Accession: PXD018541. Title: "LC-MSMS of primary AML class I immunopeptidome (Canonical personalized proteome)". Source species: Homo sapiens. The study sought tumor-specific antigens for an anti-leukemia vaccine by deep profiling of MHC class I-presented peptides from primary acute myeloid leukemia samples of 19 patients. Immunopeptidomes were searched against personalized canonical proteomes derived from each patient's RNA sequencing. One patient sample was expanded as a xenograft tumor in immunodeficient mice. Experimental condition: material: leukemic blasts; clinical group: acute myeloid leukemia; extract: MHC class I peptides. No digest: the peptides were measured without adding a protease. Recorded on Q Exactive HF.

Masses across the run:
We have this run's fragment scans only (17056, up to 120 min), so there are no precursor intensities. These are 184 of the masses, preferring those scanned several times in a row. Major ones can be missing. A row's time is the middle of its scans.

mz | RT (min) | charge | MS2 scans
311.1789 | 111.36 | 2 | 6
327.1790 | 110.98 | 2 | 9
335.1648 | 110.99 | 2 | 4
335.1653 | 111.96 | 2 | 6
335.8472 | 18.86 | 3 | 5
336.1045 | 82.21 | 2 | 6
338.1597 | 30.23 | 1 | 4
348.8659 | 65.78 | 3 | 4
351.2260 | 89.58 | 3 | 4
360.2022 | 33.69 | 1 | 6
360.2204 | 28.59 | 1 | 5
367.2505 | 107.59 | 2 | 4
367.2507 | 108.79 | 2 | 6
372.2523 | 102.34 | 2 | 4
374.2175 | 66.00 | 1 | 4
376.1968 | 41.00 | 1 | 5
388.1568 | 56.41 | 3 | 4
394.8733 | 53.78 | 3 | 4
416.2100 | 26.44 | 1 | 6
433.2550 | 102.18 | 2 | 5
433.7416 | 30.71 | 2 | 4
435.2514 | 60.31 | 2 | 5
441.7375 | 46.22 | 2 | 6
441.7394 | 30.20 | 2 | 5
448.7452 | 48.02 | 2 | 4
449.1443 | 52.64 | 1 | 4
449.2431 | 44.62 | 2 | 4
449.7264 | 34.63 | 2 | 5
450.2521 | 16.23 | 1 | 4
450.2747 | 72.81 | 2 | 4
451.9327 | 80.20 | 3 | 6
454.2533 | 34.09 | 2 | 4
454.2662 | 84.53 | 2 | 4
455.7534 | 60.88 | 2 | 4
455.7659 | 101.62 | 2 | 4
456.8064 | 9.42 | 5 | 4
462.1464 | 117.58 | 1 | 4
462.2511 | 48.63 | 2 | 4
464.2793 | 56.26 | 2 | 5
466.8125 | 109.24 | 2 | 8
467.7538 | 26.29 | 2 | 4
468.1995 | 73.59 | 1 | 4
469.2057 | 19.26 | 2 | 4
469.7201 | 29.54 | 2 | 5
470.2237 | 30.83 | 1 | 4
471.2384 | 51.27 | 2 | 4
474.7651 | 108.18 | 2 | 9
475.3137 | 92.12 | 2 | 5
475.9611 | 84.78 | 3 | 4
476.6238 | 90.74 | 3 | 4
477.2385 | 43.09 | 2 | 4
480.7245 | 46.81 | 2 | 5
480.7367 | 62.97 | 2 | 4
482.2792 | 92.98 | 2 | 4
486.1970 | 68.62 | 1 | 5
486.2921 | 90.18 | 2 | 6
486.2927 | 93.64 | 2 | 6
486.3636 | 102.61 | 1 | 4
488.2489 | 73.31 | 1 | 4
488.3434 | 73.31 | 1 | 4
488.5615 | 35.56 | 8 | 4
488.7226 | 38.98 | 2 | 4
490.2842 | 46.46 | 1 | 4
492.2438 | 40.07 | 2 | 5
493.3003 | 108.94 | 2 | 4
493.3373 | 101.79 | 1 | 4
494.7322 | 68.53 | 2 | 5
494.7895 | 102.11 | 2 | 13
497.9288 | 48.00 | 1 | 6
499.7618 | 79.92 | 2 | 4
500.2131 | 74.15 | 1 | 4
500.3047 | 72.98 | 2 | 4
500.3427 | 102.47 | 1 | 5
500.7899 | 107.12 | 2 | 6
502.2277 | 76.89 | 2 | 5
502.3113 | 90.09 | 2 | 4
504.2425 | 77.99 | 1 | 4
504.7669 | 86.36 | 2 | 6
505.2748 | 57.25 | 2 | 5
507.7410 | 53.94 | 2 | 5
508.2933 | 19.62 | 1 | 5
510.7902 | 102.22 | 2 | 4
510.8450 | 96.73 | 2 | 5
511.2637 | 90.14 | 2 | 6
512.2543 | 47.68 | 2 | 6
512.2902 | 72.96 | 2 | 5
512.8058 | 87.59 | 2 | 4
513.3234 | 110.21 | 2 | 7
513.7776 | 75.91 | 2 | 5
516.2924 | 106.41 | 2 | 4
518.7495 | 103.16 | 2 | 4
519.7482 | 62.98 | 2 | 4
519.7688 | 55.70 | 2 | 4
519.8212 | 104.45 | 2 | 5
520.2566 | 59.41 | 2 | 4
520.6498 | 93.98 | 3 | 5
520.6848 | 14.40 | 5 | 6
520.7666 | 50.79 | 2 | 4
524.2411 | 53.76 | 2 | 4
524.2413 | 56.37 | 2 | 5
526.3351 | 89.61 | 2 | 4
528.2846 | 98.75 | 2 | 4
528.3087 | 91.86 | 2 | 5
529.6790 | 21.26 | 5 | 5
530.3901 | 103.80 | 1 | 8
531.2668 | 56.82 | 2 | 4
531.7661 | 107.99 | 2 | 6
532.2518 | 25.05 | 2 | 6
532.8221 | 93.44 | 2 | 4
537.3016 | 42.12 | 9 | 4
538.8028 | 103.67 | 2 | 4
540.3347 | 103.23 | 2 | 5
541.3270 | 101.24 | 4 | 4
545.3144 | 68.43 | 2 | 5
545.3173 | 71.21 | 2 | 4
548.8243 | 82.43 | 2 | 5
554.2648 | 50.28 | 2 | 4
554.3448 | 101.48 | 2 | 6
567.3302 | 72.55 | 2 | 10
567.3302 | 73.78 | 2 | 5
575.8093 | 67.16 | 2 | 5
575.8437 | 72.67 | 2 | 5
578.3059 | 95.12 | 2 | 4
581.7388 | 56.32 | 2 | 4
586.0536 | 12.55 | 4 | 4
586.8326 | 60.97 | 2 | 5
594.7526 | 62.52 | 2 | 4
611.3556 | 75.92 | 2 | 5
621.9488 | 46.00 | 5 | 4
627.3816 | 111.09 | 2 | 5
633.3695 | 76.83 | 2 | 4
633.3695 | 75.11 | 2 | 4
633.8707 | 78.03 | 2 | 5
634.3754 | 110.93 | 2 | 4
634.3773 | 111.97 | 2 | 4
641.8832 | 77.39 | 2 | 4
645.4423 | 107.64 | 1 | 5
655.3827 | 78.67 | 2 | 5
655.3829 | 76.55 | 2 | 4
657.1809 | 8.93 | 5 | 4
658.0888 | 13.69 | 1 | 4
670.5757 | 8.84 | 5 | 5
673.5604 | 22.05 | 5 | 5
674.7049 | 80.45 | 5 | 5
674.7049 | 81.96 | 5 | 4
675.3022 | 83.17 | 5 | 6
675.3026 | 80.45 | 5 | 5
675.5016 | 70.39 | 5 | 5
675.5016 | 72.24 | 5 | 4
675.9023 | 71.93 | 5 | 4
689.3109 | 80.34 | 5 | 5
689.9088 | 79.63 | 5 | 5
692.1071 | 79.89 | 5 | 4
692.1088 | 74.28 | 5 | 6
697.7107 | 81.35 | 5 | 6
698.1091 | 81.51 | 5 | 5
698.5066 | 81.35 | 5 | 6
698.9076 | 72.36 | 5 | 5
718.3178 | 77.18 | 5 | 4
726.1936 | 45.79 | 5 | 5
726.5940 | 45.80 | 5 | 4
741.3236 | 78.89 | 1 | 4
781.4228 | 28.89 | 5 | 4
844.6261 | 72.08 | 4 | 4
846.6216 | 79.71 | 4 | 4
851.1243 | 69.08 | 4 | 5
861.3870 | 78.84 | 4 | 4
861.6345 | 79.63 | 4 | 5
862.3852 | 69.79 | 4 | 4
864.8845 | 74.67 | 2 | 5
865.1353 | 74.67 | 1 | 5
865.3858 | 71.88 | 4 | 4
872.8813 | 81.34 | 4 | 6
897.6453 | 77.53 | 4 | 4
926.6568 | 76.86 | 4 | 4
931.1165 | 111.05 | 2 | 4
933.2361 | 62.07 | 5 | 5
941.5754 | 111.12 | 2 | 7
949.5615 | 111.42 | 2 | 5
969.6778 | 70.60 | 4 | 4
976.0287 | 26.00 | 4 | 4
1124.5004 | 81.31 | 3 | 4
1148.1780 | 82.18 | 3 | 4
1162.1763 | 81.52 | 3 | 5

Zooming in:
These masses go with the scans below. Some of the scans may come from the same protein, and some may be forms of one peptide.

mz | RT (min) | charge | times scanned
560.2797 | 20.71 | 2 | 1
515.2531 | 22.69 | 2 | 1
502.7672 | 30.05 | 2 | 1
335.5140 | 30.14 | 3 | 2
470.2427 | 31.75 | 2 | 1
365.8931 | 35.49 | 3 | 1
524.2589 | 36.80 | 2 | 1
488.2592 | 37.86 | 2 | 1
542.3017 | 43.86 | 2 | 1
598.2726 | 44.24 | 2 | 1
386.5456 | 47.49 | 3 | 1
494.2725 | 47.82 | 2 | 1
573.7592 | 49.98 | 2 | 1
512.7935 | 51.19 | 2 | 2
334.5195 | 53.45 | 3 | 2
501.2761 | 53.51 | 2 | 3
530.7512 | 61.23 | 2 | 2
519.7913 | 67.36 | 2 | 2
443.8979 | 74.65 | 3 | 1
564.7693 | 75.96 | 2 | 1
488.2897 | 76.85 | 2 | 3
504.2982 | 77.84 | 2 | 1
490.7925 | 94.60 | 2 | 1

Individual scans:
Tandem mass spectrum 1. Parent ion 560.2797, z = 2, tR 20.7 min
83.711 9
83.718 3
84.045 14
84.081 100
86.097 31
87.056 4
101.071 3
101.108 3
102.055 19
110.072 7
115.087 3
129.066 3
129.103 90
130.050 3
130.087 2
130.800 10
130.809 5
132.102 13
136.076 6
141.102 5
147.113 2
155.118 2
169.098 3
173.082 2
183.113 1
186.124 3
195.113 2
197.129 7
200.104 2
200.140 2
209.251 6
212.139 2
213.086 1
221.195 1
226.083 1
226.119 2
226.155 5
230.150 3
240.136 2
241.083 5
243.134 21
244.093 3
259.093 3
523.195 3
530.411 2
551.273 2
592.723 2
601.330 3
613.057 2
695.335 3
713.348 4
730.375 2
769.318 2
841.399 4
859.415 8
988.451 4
Top candidate: KTKENEEEL
Assignment confidence: firm
Source protein: Phosphatidylinositol 4-kinase alpha (PI4KA, P42356)
Fragment matches: 132.102 y_1, 230.150 b_2, 601.330 b_5, 730.375 b_6, 859.415 b_7, 988.451 b_8, 243.134 y_2-H2O, 212.139 b_2-H2O, 713.348 b_6-NH3, 841.399 b_7-H2O, 101.108 a_1, 551.273 p-H2O++, 84.045 imm(E-H2O), 84.081 imm(K-NH3), 86.097 imm(L/I), 87.056 imm(N), 102.055 imm(E)

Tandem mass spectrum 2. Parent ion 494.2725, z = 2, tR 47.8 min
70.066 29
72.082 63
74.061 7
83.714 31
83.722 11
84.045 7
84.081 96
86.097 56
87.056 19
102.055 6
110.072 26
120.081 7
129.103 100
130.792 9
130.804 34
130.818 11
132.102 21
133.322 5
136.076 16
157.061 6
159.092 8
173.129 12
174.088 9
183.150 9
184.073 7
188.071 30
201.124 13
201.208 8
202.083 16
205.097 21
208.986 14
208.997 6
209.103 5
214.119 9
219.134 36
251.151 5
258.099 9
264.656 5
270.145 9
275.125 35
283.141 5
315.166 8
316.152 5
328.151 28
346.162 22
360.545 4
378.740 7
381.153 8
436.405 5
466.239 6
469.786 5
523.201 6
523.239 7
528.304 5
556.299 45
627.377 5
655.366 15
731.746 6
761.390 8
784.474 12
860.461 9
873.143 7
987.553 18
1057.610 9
Top candidate: HHAPLVNSL
Assignment confidence: firm
Source protein: Protein CLEC16A (CLEC16A, Q2KHT3)
Fragment matches: 132.102 y_1, 219.134 y_2, 275.125 b_2, 346.162 b_3, 556.299 b_5, 655.366 b_6, 201.124 y_2-H2O, 315.166 y_3-H2O, 316.152 y_3-NH3, 528.304 y_5-NH3, 328.151 b_3-H2O, 627.377 a_6, 70.066 imm(P), 72.082 imm(V), 86.097 imm(L/I), 87.056 imm(N), 110.072 imm(H)

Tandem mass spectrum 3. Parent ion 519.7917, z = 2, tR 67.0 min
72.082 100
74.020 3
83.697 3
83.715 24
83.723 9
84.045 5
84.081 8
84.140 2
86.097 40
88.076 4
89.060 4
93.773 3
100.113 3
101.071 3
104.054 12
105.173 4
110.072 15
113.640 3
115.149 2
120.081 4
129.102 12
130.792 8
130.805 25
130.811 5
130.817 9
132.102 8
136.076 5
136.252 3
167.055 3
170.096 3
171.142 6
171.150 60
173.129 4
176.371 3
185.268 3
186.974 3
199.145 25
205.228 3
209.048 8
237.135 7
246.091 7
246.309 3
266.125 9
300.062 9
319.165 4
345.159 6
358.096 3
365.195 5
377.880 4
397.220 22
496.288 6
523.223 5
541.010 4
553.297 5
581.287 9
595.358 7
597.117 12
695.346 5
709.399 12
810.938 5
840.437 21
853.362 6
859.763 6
Top candidate: VVMNVVHQL
Assignment confidence: firm
Source protein: WASH complex subunit 4 (WASHC4, Q2M389)
Fragment matches: 132.102 y_1, 397.220 y_3, 496.288 y_4, 595.358 y_5, 709.399 y_6, 840.437 y_7, 199.145 b_2, 171.150 a_2, 237.135 int. VH, 246.091 int. MN, 266.125 int. HQ, 345.159 int. VMN, 365.195 int. VHQ, 72.082 imm(V), 84.045 imm(Q-NH3), 86.097 imm(L/I), 101.071 imm(Q), 104.054 imm(M), 110.072 imm(H)

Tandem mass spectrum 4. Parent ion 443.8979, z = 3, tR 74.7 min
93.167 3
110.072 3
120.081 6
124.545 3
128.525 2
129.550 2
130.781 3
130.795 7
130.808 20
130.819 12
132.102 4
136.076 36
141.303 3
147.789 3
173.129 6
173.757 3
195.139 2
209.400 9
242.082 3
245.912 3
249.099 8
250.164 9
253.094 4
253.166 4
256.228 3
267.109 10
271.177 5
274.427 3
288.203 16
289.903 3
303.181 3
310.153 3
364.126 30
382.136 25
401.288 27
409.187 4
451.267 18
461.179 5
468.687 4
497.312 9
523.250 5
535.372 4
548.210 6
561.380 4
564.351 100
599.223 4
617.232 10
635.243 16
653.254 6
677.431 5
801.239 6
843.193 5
Top candidate: EHDPSSIYLRI
Assignment confidence: firm
Source protein: HEAT repeat-containing protein 5B (HEATR5B, Q9P2D3)
Fragment matches: 132.102 y_1, 288.203 y_2, 401.288 y_3, 564.351 y_4, 677.431 y_5, 267.109 b_2, 382.136 b_3, 653.254 b_6, 271.177 y_2-NH3, 249.099 b_2-H2O, 364.126 b_3-H2O, 461.179 b_4-H2O, 548.210 b_5-H2O, 635.243 b_6-H2O, 253.094 int. HD, 110.072 imm(H), 136.076 imm(Y)

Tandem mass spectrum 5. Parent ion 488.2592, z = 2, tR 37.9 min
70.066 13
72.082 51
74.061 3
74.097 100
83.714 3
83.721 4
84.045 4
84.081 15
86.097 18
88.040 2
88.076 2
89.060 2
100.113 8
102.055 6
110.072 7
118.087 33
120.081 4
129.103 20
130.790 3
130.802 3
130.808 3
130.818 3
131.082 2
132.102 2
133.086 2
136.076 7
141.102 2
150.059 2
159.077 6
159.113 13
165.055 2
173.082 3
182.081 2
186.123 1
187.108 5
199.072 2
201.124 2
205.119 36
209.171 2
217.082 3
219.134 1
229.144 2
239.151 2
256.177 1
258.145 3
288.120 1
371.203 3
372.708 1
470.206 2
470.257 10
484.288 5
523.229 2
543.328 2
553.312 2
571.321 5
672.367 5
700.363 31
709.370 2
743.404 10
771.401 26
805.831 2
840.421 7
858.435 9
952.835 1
Top candidate: VRDISEASV
Assignment confidence: firm
Source protein: Small ribosomal subunit protein eS26 (RPS26, P62854)
Fragment matches: 118.087 y_1, 205.119 y_2, 256.177 b_2, 371.203 b_3, 484.288 b_4, 571.321 b_5, 700.363 b_6, 771.401 b_7, 858.435 b_8, 187.108 y_2-H2O, 258.145 y_3-H2O, 239.151 b_2-NH3, 553.312 b_5-H2O, 840.421 b_8-H2O, 543.328 a_5, 672.367 a_6, 743.404 a_7, 131.082 int. AS-CO, 159.077 int. AS, 199.072 int. SE-H2O, 201.124 int. IS, 217.082 int. SE, 288.120 int. SEA, 72.082 imm(V), 84.045 imm(E-H2O), 86.097 imm(L/I), 88.040 imm(D), 102.055 imm(E)

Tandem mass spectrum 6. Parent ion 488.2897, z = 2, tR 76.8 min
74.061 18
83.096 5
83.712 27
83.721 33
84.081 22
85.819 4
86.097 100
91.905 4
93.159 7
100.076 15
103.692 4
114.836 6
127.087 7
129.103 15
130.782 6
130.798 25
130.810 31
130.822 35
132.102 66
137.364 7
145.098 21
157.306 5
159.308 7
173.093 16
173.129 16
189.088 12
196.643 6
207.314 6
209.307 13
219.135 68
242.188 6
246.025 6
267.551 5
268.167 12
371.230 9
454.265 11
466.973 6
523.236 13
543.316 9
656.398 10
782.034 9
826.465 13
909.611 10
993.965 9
Top candidate: KIETALTSL
Assignment confidence: firm
Source protein: Neuronal pentraxin-1 (NPTX1, Q15818)
Fragment matches: 132.102 y_1, 219.135 y_2, 242.188 b_2, 371.230 b_3, 543.316 b_5, 656.398 b_6, 454.265 b_4-H2O, 826.465 b_8-H2O, 74.061 imm(T), 84.081 imm(K-NH3), 86.097 imm(L/I)

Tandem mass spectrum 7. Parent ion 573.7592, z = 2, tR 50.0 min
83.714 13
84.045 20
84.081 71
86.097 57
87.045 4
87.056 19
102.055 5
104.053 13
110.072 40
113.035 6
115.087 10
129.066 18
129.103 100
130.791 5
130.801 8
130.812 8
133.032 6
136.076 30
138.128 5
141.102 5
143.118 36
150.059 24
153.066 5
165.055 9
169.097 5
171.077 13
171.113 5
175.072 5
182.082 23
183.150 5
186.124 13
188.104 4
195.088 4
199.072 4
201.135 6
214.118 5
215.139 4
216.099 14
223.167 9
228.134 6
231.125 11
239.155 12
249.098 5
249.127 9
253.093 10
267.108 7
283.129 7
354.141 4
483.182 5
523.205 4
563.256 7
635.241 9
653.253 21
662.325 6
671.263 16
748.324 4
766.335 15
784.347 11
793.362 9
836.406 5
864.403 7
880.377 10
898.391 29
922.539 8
Top candidate: EHSESTLNVM
Assignment confidence: firm
Source protein: Phosphatidylinositol 4-kinase alpha (PI4KA, P42356)
Fragment matches: 150.059 y_1, 249.127 y_2, 267.108 b_2, 354.141 b_3, 483.182 b_4, 671.263 b_6, 784.347 b_7, 898.391 b_8, 249.098 b_2-H2O, 653.253 b_6-H2O, 766.335 b_7-H2O, 880.377 b_8-H2O, 102.055 a_1, 84.045 imm(E-H2O), 86.097 imm(L/I), 87.056 imm(N), 104.053 imm(M), 110.072 imm(H)

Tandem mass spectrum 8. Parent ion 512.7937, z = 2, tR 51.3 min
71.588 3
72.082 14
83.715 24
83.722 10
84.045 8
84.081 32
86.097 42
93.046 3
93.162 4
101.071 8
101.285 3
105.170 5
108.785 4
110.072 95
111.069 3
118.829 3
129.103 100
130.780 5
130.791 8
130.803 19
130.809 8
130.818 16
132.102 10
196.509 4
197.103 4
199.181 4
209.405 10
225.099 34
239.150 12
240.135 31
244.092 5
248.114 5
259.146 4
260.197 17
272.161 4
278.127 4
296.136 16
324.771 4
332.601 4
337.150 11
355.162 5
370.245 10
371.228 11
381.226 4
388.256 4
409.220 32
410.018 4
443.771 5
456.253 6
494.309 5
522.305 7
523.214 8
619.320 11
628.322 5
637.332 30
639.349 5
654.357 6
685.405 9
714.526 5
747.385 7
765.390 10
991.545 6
Top candidate: HSAILDQKL
Assignment confidence: firm
Source protein: Kinetochore protein NDC80 homolog (NDC80, O14777)
Fragment matches: 132.102 y_1, 260.197 y_2, 388.256 y_3, 225.099 b_2, 296.136 b_3, 409.220 b_4, 522.305 b_5, 637.332 b_6, 765.390 b_7, 370.245 y_3-H2O, 371.228 y_3-NH3, 278.127 b_3-H2O, 619.320 b_6-H2O, 747.385 b_7-H2O, 197.103 a_2, 381.226 a_4, 494.309 a_5, 244.092 int. DQ, 272.161 int. SAI, 84.045 imm(Q-NH3), 84.081 imm(K-NH3), 86.097 imm(L/I), 101.071 imm(Q), 110.072 imm(H)

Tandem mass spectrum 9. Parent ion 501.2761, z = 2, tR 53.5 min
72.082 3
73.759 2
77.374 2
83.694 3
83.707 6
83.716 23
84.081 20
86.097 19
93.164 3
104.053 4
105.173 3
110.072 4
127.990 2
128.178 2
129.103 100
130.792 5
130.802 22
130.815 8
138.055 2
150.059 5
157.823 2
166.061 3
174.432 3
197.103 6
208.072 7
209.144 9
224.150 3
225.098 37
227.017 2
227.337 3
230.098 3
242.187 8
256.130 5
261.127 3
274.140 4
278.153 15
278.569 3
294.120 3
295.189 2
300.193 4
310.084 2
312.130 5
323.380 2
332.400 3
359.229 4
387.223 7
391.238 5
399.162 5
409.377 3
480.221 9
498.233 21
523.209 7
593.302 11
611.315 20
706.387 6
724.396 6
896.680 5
Top candidate: SHSSVILKM
Assignment confidence: firm
Source protein: Cyclin-T1 (CCNT1, O60563)
Fragment matches: 150.059 y_1, 278.153 y_2, 391.238 y_3, 225.098 b_2, 312.130 b_3, 399.162 b_4, 498.233 b_5, 611.315 b_6, 724.396 b_7, 261.127 y_2-NH3, 294.120 b_3-H2O, 480.221 b_5-H2O, 593.302 b_6-H2O, 706.387 b_7-H2O, 197.103 a_2, 256.130 int. SSV-H2O, 274.140 int. SSV, 300.193 int. SVI, 387.223 int. SSVI, 72.082 imm(V), 84.081 imm(K-NH3), 86.097 imm(L/I), 104.053 imm(M), 110.072 imm(H)

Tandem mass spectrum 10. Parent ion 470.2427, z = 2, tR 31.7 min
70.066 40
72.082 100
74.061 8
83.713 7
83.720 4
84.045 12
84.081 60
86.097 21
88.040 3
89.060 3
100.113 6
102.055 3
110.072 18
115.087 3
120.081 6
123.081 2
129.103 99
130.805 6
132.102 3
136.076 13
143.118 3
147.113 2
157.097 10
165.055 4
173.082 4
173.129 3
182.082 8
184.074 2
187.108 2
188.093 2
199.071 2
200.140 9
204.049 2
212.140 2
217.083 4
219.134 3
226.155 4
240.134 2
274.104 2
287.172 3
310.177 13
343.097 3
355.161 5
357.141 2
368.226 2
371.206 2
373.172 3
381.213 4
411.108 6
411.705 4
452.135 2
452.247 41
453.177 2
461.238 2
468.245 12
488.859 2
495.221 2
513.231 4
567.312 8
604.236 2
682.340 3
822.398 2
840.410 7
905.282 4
Top candidate: VGTDVSAKY
Assignment confidence: firm
Source protein: AT-rich interactive domain-containing protein 4B (ARID4B, Q4LE39) (or a close relative)
Fragment matches: 182.082 y_1, 310.177 y_2, 381.213 y_3, 468.245 y_4, 567.312 y_5, 682.340 y_6, 840.410 y_8, 157.097 b_2, 373.172 b_4, 822.398 y_8-H2O, 411.705 y_8-H2O++, 240.134 b_3-H2O, 355.161 b_4-H2O, 129.103 a_2, 461.238 p-H2O++, 187.108 int. VS, 199.071 int. TD-H2O, 200.140 int. AK, 217.083 int. TD, 274.104 int. GTD, 287.172 int. SAK, 72.082 imm(V), 74.061 imm(T), 84.081 imm(K-NH3), 88.040 imm(D), 136.076 imm(Y)

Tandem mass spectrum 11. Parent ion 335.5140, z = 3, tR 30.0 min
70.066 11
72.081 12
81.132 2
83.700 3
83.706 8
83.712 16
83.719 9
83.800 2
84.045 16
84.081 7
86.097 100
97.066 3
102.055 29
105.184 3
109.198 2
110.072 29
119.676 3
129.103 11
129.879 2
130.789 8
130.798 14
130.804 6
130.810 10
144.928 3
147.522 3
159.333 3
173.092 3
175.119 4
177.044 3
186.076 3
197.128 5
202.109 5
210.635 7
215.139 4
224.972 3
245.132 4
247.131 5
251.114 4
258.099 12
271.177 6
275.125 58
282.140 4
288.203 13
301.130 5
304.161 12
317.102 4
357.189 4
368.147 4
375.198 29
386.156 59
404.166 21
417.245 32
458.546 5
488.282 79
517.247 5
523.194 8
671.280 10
Top candidate: HHELAERL
Assignment confidence: firm
Source protein: ARF GTPase-activating protein GIT1 (GIT1, Q9Y2X7) (or a close relative)
Fragment matches: 288.203 y_2, 417.245 y_3, 488.282 y_4, 275.125 b_2, 404.166 b_3, 517.247 b_4, 271.177 y_2-NH3, 386.156 b_3-H2O, 247.131 a_2, 357.189 int. AER, 84.045 imm(E-H2O), 86.097 imm(L/I), 102.055 imm(E), 110.072 imm(H)

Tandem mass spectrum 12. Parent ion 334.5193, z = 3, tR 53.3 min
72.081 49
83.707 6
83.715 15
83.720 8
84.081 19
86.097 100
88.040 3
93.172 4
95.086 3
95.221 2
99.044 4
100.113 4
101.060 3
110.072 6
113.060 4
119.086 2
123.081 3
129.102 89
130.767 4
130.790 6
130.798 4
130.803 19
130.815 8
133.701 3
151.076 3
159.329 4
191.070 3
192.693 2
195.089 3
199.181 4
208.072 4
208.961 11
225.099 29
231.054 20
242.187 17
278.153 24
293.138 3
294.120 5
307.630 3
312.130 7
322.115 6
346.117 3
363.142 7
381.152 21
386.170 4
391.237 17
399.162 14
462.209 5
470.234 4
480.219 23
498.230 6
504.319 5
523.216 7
The same neutral mass as scan 9, in a different charge state and at about the same time. Shared peaks include scan 9's b_2, b_3, b_4, b_5, y_2 and y_3.
Top candidate: SHSSVILKM
Assignment confidence: firm
Source protein: Cyclin-T1 (CCNT1, O60563)
Fragment matches: 278.153 y_2, 391.237 y_3, 504.319 y_4, 225.099 b_2, 312.130 b_3, 399.162 b_4, 498.230 b_5, 294.120 b_3-H2O, 381.152 b_4-H2O, 480.219 b_5-H2O, 470.234 a_5, 242.187 int. LK, 72.081 imm(V), 84.081 imm(K-NH3), 86.097 imm(L/I), 110.072 imm(H)

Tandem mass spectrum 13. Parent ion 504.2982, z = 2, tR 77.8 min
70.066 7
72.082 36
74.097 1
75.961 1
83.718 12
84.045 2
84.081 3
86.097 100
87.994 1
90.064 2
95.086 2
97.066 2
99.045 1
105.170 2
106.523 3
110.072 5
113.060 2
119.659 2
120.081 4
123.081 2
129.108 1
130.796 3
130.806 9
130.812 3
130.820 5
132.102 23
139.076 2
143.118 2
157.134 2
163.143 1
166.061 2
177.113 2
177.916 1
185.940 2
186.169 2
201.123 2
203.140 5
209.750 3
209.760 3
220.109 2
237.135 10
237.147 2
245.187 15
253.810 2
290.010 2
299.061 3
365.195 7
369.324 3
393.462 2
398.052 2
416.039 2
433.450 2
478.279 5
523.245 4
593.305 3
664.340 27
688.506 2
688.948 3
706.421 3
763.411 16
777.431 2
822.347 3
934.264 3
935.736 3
Top candidate: VHQIDAVLL
Assignment confidence: firm
Source protein: Cleavage and polyadenylation specificity factor subunit 2 (CPSF2, Q9P2I0)
Fragment matches: 132.102 y_1, 245.187 y_2, 237.135 b_2, 365.195 b_3, 478.279 b_4, 593.305 b_5, 664.340 b_6, 763.411 b_7, 72.082 imm(V), 84.045 imm(Q-NH3), 86.097 imm(L/I), 110.072 imm(H)

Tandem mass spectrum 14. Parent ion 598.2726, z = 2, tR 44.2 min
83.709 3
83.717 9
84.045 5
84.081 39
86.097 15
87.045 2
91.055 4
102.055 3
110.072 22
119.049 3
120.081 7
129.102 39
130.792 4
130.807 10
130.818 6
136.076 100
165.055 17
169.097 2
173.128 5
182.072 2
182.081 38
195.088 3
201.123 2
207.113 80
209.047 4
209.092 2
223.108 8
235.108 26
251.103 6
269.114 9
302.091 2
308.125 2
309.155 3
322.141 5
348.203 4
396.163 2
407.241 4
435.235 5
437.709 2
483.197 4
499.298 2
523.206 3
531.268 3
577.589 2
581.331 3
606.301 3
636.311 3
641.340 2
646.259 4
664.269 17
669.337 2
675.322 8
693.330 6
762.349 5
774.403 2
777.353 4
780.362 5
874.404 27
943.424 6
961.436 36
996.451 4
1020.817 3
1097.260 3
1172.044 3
Top candidate: AYSPLHGGSGSY
Assignment confidence: firm
Source protein: Store-operated calcium entry-associated regulatory factor (SARAF, Q96BY9)
Fragment matches: 182.081 y_1, 269.114 y_2, 664.269 y_7, 777.353 y_8, 874.404 y_9, 437.709 y_9++, 961.436 y_10, 235.108 b_2, 322.141 b_3, 669.337 b_6, 251.103 y_2-H2O, 308.125 y_3-H2O, 646.259 y_7-H2O, 943.424 y_10-H2O, 996.451 b_11-H2O, 207.113 a_2, 641.340 a_6, 195.088 int. HG, 348.203 int. PLH, 435.235 int. SPLH, 86.097 imm(L/I), 110.072 imm(H), 136.076 imm(Y)

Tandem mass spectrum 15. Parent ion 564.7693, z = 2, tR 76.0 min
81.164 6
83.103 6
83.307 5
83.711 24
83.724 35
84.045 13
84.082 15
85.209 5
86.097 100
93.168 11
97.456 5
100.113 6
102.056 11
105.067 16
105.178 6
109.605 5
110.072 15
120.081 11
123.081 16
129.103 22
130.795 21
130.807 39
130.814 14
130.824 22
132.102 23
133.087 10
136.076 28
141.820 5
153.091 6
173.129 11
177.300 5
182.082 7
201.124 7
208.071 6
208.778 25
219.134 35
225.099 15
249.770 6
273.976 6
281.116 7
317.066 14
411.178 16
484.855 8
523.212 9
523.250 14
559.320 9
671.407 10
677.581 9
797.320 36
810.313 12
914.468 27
Top candidate: SHWEQEISL
Assignment confidence: firm
Source protein: Putative SCAN domain-containing protein SCAND2P (SCAND2P, Q9GZW5)
Fragment matches: 132.102 y_1, 219.134 y_2, 225.099 b_2, 411.178 b_3, 797.320 b_6, 201.124 y_2-H2O, 84.045 imm(E-H2O), 86.097 imm(L/I), 102.056 imm(E), 110.072 imm(H)

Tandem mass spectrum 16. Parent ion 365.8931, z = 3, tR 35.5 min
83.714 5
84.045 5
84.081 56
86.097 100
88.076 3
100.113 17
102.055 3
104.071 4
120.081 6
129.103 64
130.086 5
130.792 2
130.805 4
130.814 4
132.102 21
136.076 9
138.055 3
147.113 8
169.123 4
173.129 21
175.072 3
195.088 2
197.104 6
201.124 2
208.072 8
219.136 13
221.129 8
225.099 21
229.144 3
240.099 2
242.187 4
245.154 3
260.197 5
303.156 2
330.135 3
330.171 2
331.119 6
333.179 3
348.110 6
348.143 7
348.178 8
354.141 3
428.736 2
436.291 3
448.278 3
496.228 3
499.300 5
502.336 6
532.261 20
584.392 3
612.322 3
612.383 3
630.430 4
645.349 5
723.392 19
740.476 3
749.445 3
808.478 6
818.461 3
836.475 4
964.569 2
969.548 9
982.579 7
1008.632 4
Top candidate: SHDRVKIKL
Assignment confidence: good
Not ruled out: SHIQKNKKI - speculative
Source protein: Actin-histidine N-methyltransferase (SETD3, Q86TU7)
Fragment matches, taking the likeliest candidate: 132.102 y_1, 260.197 y_2, 436.291 y_7++, 1008.632 y_8, 225.099 b_2, 496.228 b_4, 723.392 b_6, 836.475 b_7, 964.569 b_8, 242.187 y_2-H2O, 818.461 b_7-H2O, 197.104 a_2, 808.478 a_7, 499.300 int. DRVK, 84.081 imm(K-NH3), 86.097 imm(L/I)

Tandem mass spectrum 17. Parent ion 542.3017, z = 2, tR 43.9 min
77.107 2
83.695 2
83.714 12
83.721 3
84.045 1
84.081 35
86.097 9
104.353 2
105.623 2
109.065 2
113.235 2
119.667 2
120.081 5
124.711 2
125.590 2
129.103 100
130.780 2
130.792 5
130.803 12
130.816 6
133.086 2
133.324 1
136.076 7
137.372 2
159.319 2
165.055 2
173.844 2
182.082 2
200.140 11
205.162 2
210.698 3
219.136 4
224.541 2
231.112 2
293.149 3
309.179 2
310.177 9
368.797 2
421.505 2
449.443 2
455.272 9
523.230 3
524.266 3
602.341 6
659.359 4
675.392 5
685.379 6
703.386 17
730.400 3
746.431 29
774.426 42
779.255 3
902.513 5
Top candidate: RQAVFTAKY
Assignment confidence: firm
Source protein: Ubiquitin carboxyl-terminal hydrolase 34 (USP34, Q70CQ2)
Fragment matches: 182.082 y_1, 310.177 y_2, 455.272 b_4, 602.341 b_5, 703.386 b_6, 774.426 b_7, 902.513 b_8, 293.149 y_2-NH3, 219.136 b_4-H2O++, 685.379 b_6-H2O, 675.392 a_6, 746.431 a_7, 84.045 imm(Q-NH3), 84.081 imm(K-NH3), 120.081 imm(F), 136.076 imm(Y)

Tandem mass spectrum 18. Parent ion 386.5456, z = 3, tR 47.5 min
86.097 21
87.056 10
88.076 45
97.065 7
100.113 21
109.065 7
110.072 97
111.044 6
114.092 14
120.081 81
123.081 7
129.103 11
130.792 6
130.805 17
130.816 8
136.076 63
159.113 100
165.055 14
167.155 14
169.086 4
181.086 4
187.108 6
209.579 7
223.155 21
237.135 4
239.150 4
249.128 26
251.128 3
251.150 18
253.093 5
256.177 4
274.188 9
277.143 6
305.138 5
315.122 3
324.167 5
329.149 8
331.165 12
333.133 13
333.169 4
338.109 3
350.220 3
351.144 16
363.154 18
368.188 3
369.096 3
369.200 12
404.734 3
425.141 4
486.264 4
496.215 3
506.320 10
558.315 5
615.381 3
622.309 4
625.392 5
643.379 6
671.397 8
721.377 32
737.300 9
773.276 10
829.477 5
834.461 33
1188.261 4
Top candidate: SVHLVRHFY
Assignment confidence: firm
Source protein: Protein CLEC16A (CLEC16A, Q2KHT3)
Fragment matches: 329.149 y_2, 622.309 y_4, 721.377 y_5, 834.461 y_6, 486.264 y_7++, 187.108 b_2, 324.167 b_3, 829.477 b_7, 159.113 a_2, 223.155 int. HL-CO, 237.135 int. VH, 251.150 int. HL, 256.177 int. VR, 350.220 int. VHL, 506.320 int. HLVR, 86.097 imm(L/I), 110.072 imm(H), 120.081 imm(F), 136.076 imm(Y)

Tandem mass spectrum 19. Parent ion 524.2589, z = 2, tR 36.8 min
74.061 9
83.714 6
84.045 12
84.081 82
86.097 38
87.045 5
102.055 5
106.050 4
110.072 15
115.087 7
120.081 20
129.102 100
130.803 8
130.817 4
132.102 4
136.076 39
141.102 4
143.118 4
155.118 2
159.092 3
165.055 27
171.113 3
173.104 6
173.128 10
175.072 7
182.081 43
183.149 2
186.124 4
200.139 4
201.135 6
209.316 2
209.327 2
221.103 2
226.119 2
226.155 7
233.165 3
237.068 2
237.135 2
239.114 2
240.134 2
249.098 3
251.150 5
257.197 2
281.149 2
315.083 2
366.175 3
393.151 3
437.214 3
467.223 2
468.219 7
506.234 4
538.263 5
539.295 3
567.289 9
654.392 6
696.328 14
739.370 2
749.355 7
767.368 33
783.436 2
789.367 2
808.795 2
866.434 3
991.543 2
Top candidate: TQTHVEAVY
Assignment confidence: firm
Source protein: HEAT repeat-containing protein 5B (HEATR5B, Q9P2D3)
Fragment matches: 182.081 y_1, 281.149 y_2, 468.219 b_4, 567.289 b_5, 696.328 b_6, 767.368 b_7, 866.434 b_8, 749.355 b_7-H2O, 74.061 a_1, 539.295 a_5, 739.370 a_7, 366.175 int. HVE, 437.214 int. HVEA, 467.223 int. THVE, 84.045 imm(E-H2O), 102.055 imm(E), 110.072 imm(H), 136.076 imm(Y)

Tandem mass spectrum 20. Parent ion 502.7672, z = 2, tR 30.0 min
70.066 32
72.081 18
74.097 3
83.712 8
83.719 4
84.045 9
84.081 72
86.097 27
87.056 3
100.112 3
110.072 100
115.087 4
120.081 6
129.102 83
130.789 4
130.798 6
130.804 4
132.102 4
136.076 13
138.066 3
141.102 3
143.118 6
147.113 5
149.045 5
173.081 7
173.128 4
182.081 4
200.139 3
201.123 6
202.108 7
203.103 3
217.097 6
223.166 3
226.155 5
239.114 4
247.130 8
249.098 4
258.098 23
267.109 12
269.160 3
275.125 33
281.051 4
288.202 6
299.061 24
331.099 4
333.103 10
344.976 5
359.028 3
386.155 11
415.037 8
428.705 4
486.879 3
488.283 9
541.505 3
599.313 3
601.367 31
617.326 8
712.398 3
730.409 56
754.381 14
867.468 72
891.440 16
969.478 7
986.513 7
The same neutral mass as scan 11, at another charge and at about the same time. Shared peaks include scan 11's b_2, y_2 and y_4.
Top candidate: HHELAERL
Assignment confidence: firm
Source protein: ARF GTPase-activating protein GIT1 (GIT1, Q9Y2X7) (or a close relative)
Fragment matches: 132.102 y_1, 288.202 y_2, 488.283 y_4, 601.367 y_5, 730.409 y_6, 867.468 y_7, 275.125 b_2, 712.398 y_6-H2O, 386.155 b_3-H2O, 428.705 b_7-NH3++, 247.130 a_2, 239.114 int. HE-CO, 249.098 int. HE-H2O, 267.109 int. HE, 84.045 imm(E-H2O), 86.097 imm(L/I), 110.072 imm(H)

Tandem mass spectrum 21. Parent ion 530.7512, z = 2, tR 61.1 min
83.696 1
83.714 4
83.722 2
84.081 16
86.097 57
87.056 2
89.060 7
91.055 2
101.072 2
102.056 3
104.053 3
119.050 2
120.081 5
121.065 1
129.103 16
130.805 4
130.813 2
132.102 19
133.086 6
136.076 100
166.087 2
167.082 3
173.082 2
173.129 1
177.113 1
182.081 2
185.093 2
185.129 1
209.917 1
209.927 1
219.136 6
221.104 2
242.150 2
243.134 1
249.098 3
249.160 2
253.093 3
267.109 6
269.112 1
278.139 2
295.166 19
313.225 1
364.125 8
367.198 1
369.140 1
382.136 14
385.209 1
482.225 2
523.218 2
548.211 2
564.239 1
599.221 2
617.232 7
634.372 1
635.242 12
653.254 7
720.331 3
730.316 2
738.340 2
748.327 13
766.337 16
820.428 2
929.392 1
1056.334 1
Against scan 4, this peptide measures about 269.18 Da lighter. Recurring here: that scan's b_2, b_3, b_6 and y_1. Moved by the same mass: that scan's y_4 to 295.166 (y_2 here).
Top candidate: EHDPSSIYL
Assignment confidence: firm
Source protein: HEAT repeat-containing protein 5B (HEATR5B, Q9P2D3)
Fragment matches: 132.102 y_1, 295.166 y_2, 267.109 b_2, 382.136 b_3, 653.254 b_6, 766.337 b_7, 249.098 b_2-H2O, 364.125 b_3-H2O, 548.211 b_5-H2O, 635.242 b_6-H2O, 748.327 b_7-H2O, 102.056 a_1, 738.340 a_7, 167.082 int. PS-H2O, 185.093 int. PS, 253.093 int. HD, 385.209 int. PSSI, 86.097 imm(L/I), 136.076 imm(Y)

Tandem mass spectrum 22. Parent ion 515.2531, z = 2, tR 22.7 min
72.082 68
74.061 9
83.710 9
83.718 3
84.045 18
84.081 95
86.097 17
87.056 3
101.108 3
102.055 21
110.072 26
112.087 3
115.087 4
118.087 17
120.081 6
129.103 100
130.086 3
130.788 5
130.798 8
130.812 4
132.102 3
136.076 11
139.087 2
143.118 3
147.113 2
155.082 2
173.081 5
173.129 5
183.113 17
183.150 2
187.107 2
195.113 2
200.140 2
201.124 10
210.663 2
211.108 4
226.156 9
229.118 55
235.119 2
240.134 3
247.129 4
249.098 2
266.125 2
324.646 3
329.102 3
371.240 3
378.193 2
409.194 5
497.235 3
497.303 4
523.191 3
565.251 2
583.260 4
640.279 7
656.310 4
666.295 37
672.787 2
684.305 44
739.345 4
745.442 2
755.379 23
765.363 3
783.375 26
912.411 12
Top candidate: RHDSSTVEV
Assignment confidence: firm
Source protein: AT-rich interactive domain-containing protein 4B (ARID4B, Q4LE39)
Fragment matches: 118.087 y_1, 247.129 y_2, 409.194 b_3, 583.260 b_5, 684.305 b_6, 783.375 b_7, 912.411 b_8, 229.118 y_2-H2O, 565.251 b_5-H2O, 666.295 b_6-H2O, 765.363 b_7-H2O, 656.310 a_6, 755.379 a_7, 72.082 imm(V), 74.061 imm(T), 84.045 imm(E-H2O), 102.055 imm(E), 110.072 imm(H), 112.087 imm(R-NH3)

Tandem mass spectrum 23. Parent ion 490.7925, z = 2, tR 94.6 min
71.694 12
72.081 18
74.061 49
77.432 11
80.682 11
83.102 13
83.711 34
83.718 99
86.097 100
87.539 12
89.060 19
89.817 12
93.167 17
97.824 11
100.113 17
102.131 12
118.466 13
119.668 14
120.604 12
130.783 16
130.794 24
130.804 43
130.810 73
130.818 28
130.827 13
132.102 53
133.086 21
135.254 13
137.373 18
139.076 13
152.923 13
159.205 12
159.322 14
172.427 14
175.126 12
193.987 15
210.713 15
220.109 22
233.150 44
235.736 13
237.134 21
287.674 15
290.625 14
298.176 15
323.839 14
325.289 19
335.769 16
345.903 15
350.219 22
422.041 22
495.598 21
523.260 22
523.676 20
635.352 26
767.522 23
Top candidate: VHILDGLTL
Assignment confidence: firm
Source protein: Gamma-tubulin complex component 5 (TUBGCP5, Q96RT8)
Fragment matches: 132.102 y_1, 233.150 y_2, 237.134 b_2, 350.219 b_3, 635.352 b_6, 72.081 imm(V), 74.061 imm(T), 86.097 imm(L/I)

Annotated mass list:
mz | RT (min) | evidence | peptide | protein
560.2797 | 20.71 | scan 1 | KTKENEEEL | PI4KA
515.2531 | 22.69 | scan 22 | RHDSSTVEV | ARID4B
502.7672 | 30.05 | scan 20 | HHELAERL | GIT1 (or a close relative)
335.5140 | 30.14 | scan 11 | HHELAERL | GIT1 (or a close relative)
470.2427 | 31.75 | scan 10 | VGTDVSAKY | ARID4B (or a close relative)
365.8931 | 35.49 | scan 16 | SHDRVKIKL | SETD3
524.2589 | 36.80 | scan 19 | TQTHVEAVY | HEATR5B
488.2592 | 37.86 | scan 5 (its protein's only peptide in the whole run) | VRDISEASV | RPS26 (rests on one peptide)
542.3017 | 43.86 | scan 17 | RQAVFTAKY | USP34
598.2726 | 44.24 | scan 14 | AYSPLHGGSGSY | SARAF
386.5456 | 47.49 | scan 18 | SVHLVRHFY | CLEC16A
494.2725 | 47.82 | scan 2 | HHAPLVNSL | CLEC16A
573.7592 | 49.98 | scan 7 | EHSESTLNVM | PI4KA
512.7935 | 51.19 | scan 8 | HSAILDQKL | NDC80
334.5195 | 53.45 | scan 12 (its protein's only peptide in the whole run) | SHSSVILKM | CCNT1 (rests on one peptide)
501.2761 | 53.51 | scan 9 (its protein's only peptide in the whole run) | SHSSVILKM | CCNT1 (rests on one peptide)
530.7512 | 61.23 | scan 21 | EHDPSSIYL | HEATR5B
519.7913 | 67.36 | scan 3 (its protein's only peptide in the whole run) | VVMNVVHQL | WASHC4 (rests on one peptide)
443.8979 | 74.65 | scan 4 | EHDPSSIYLRI | HEATR5B
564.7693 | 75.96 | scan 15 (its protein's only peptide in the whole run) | SHWEQEISL | SCAND2P (rests on one peptide)
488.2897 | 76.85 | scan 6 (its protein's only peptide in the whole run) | KIETALTSL | NPTX1 (rests on one peptide)
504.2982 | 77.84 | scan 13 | VHQIDAVLL | CPSF2
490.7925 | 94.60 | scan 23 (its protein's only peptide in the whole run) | VHILDGLTL | TUBGCP5 (rests on one peptide)

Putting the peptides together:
- Scans 1 and 7: 2 peptides of Phosphatidylinositol 4-kinase alpha (PI4KA, P42356). These scans cover residues 543-552 and 956-964 of its 2102 residues.
- Scans 2 and 18: 2 peptides of Protein CLEC16A (CLEC16A, Q2KHT3). These scans cover residues 325-333 and 596-604 of its 1053 residues.
- Scans 4, 19 and 21: 3 peptides of HEAT repeat-containing protein 5B (HEATR5B, Q9P2D3). These scans cover residues 344-352 and 754-764 of its 2071 residues.
- Scans 10 and 22: 2 peptides of AT-rich interactive domain-containing protein 4B (ARID4B, Q4LE39). These scans cover residues 12-20 and 43-51 of its 1312 residues. 1 of the peptides could also come from a close relative.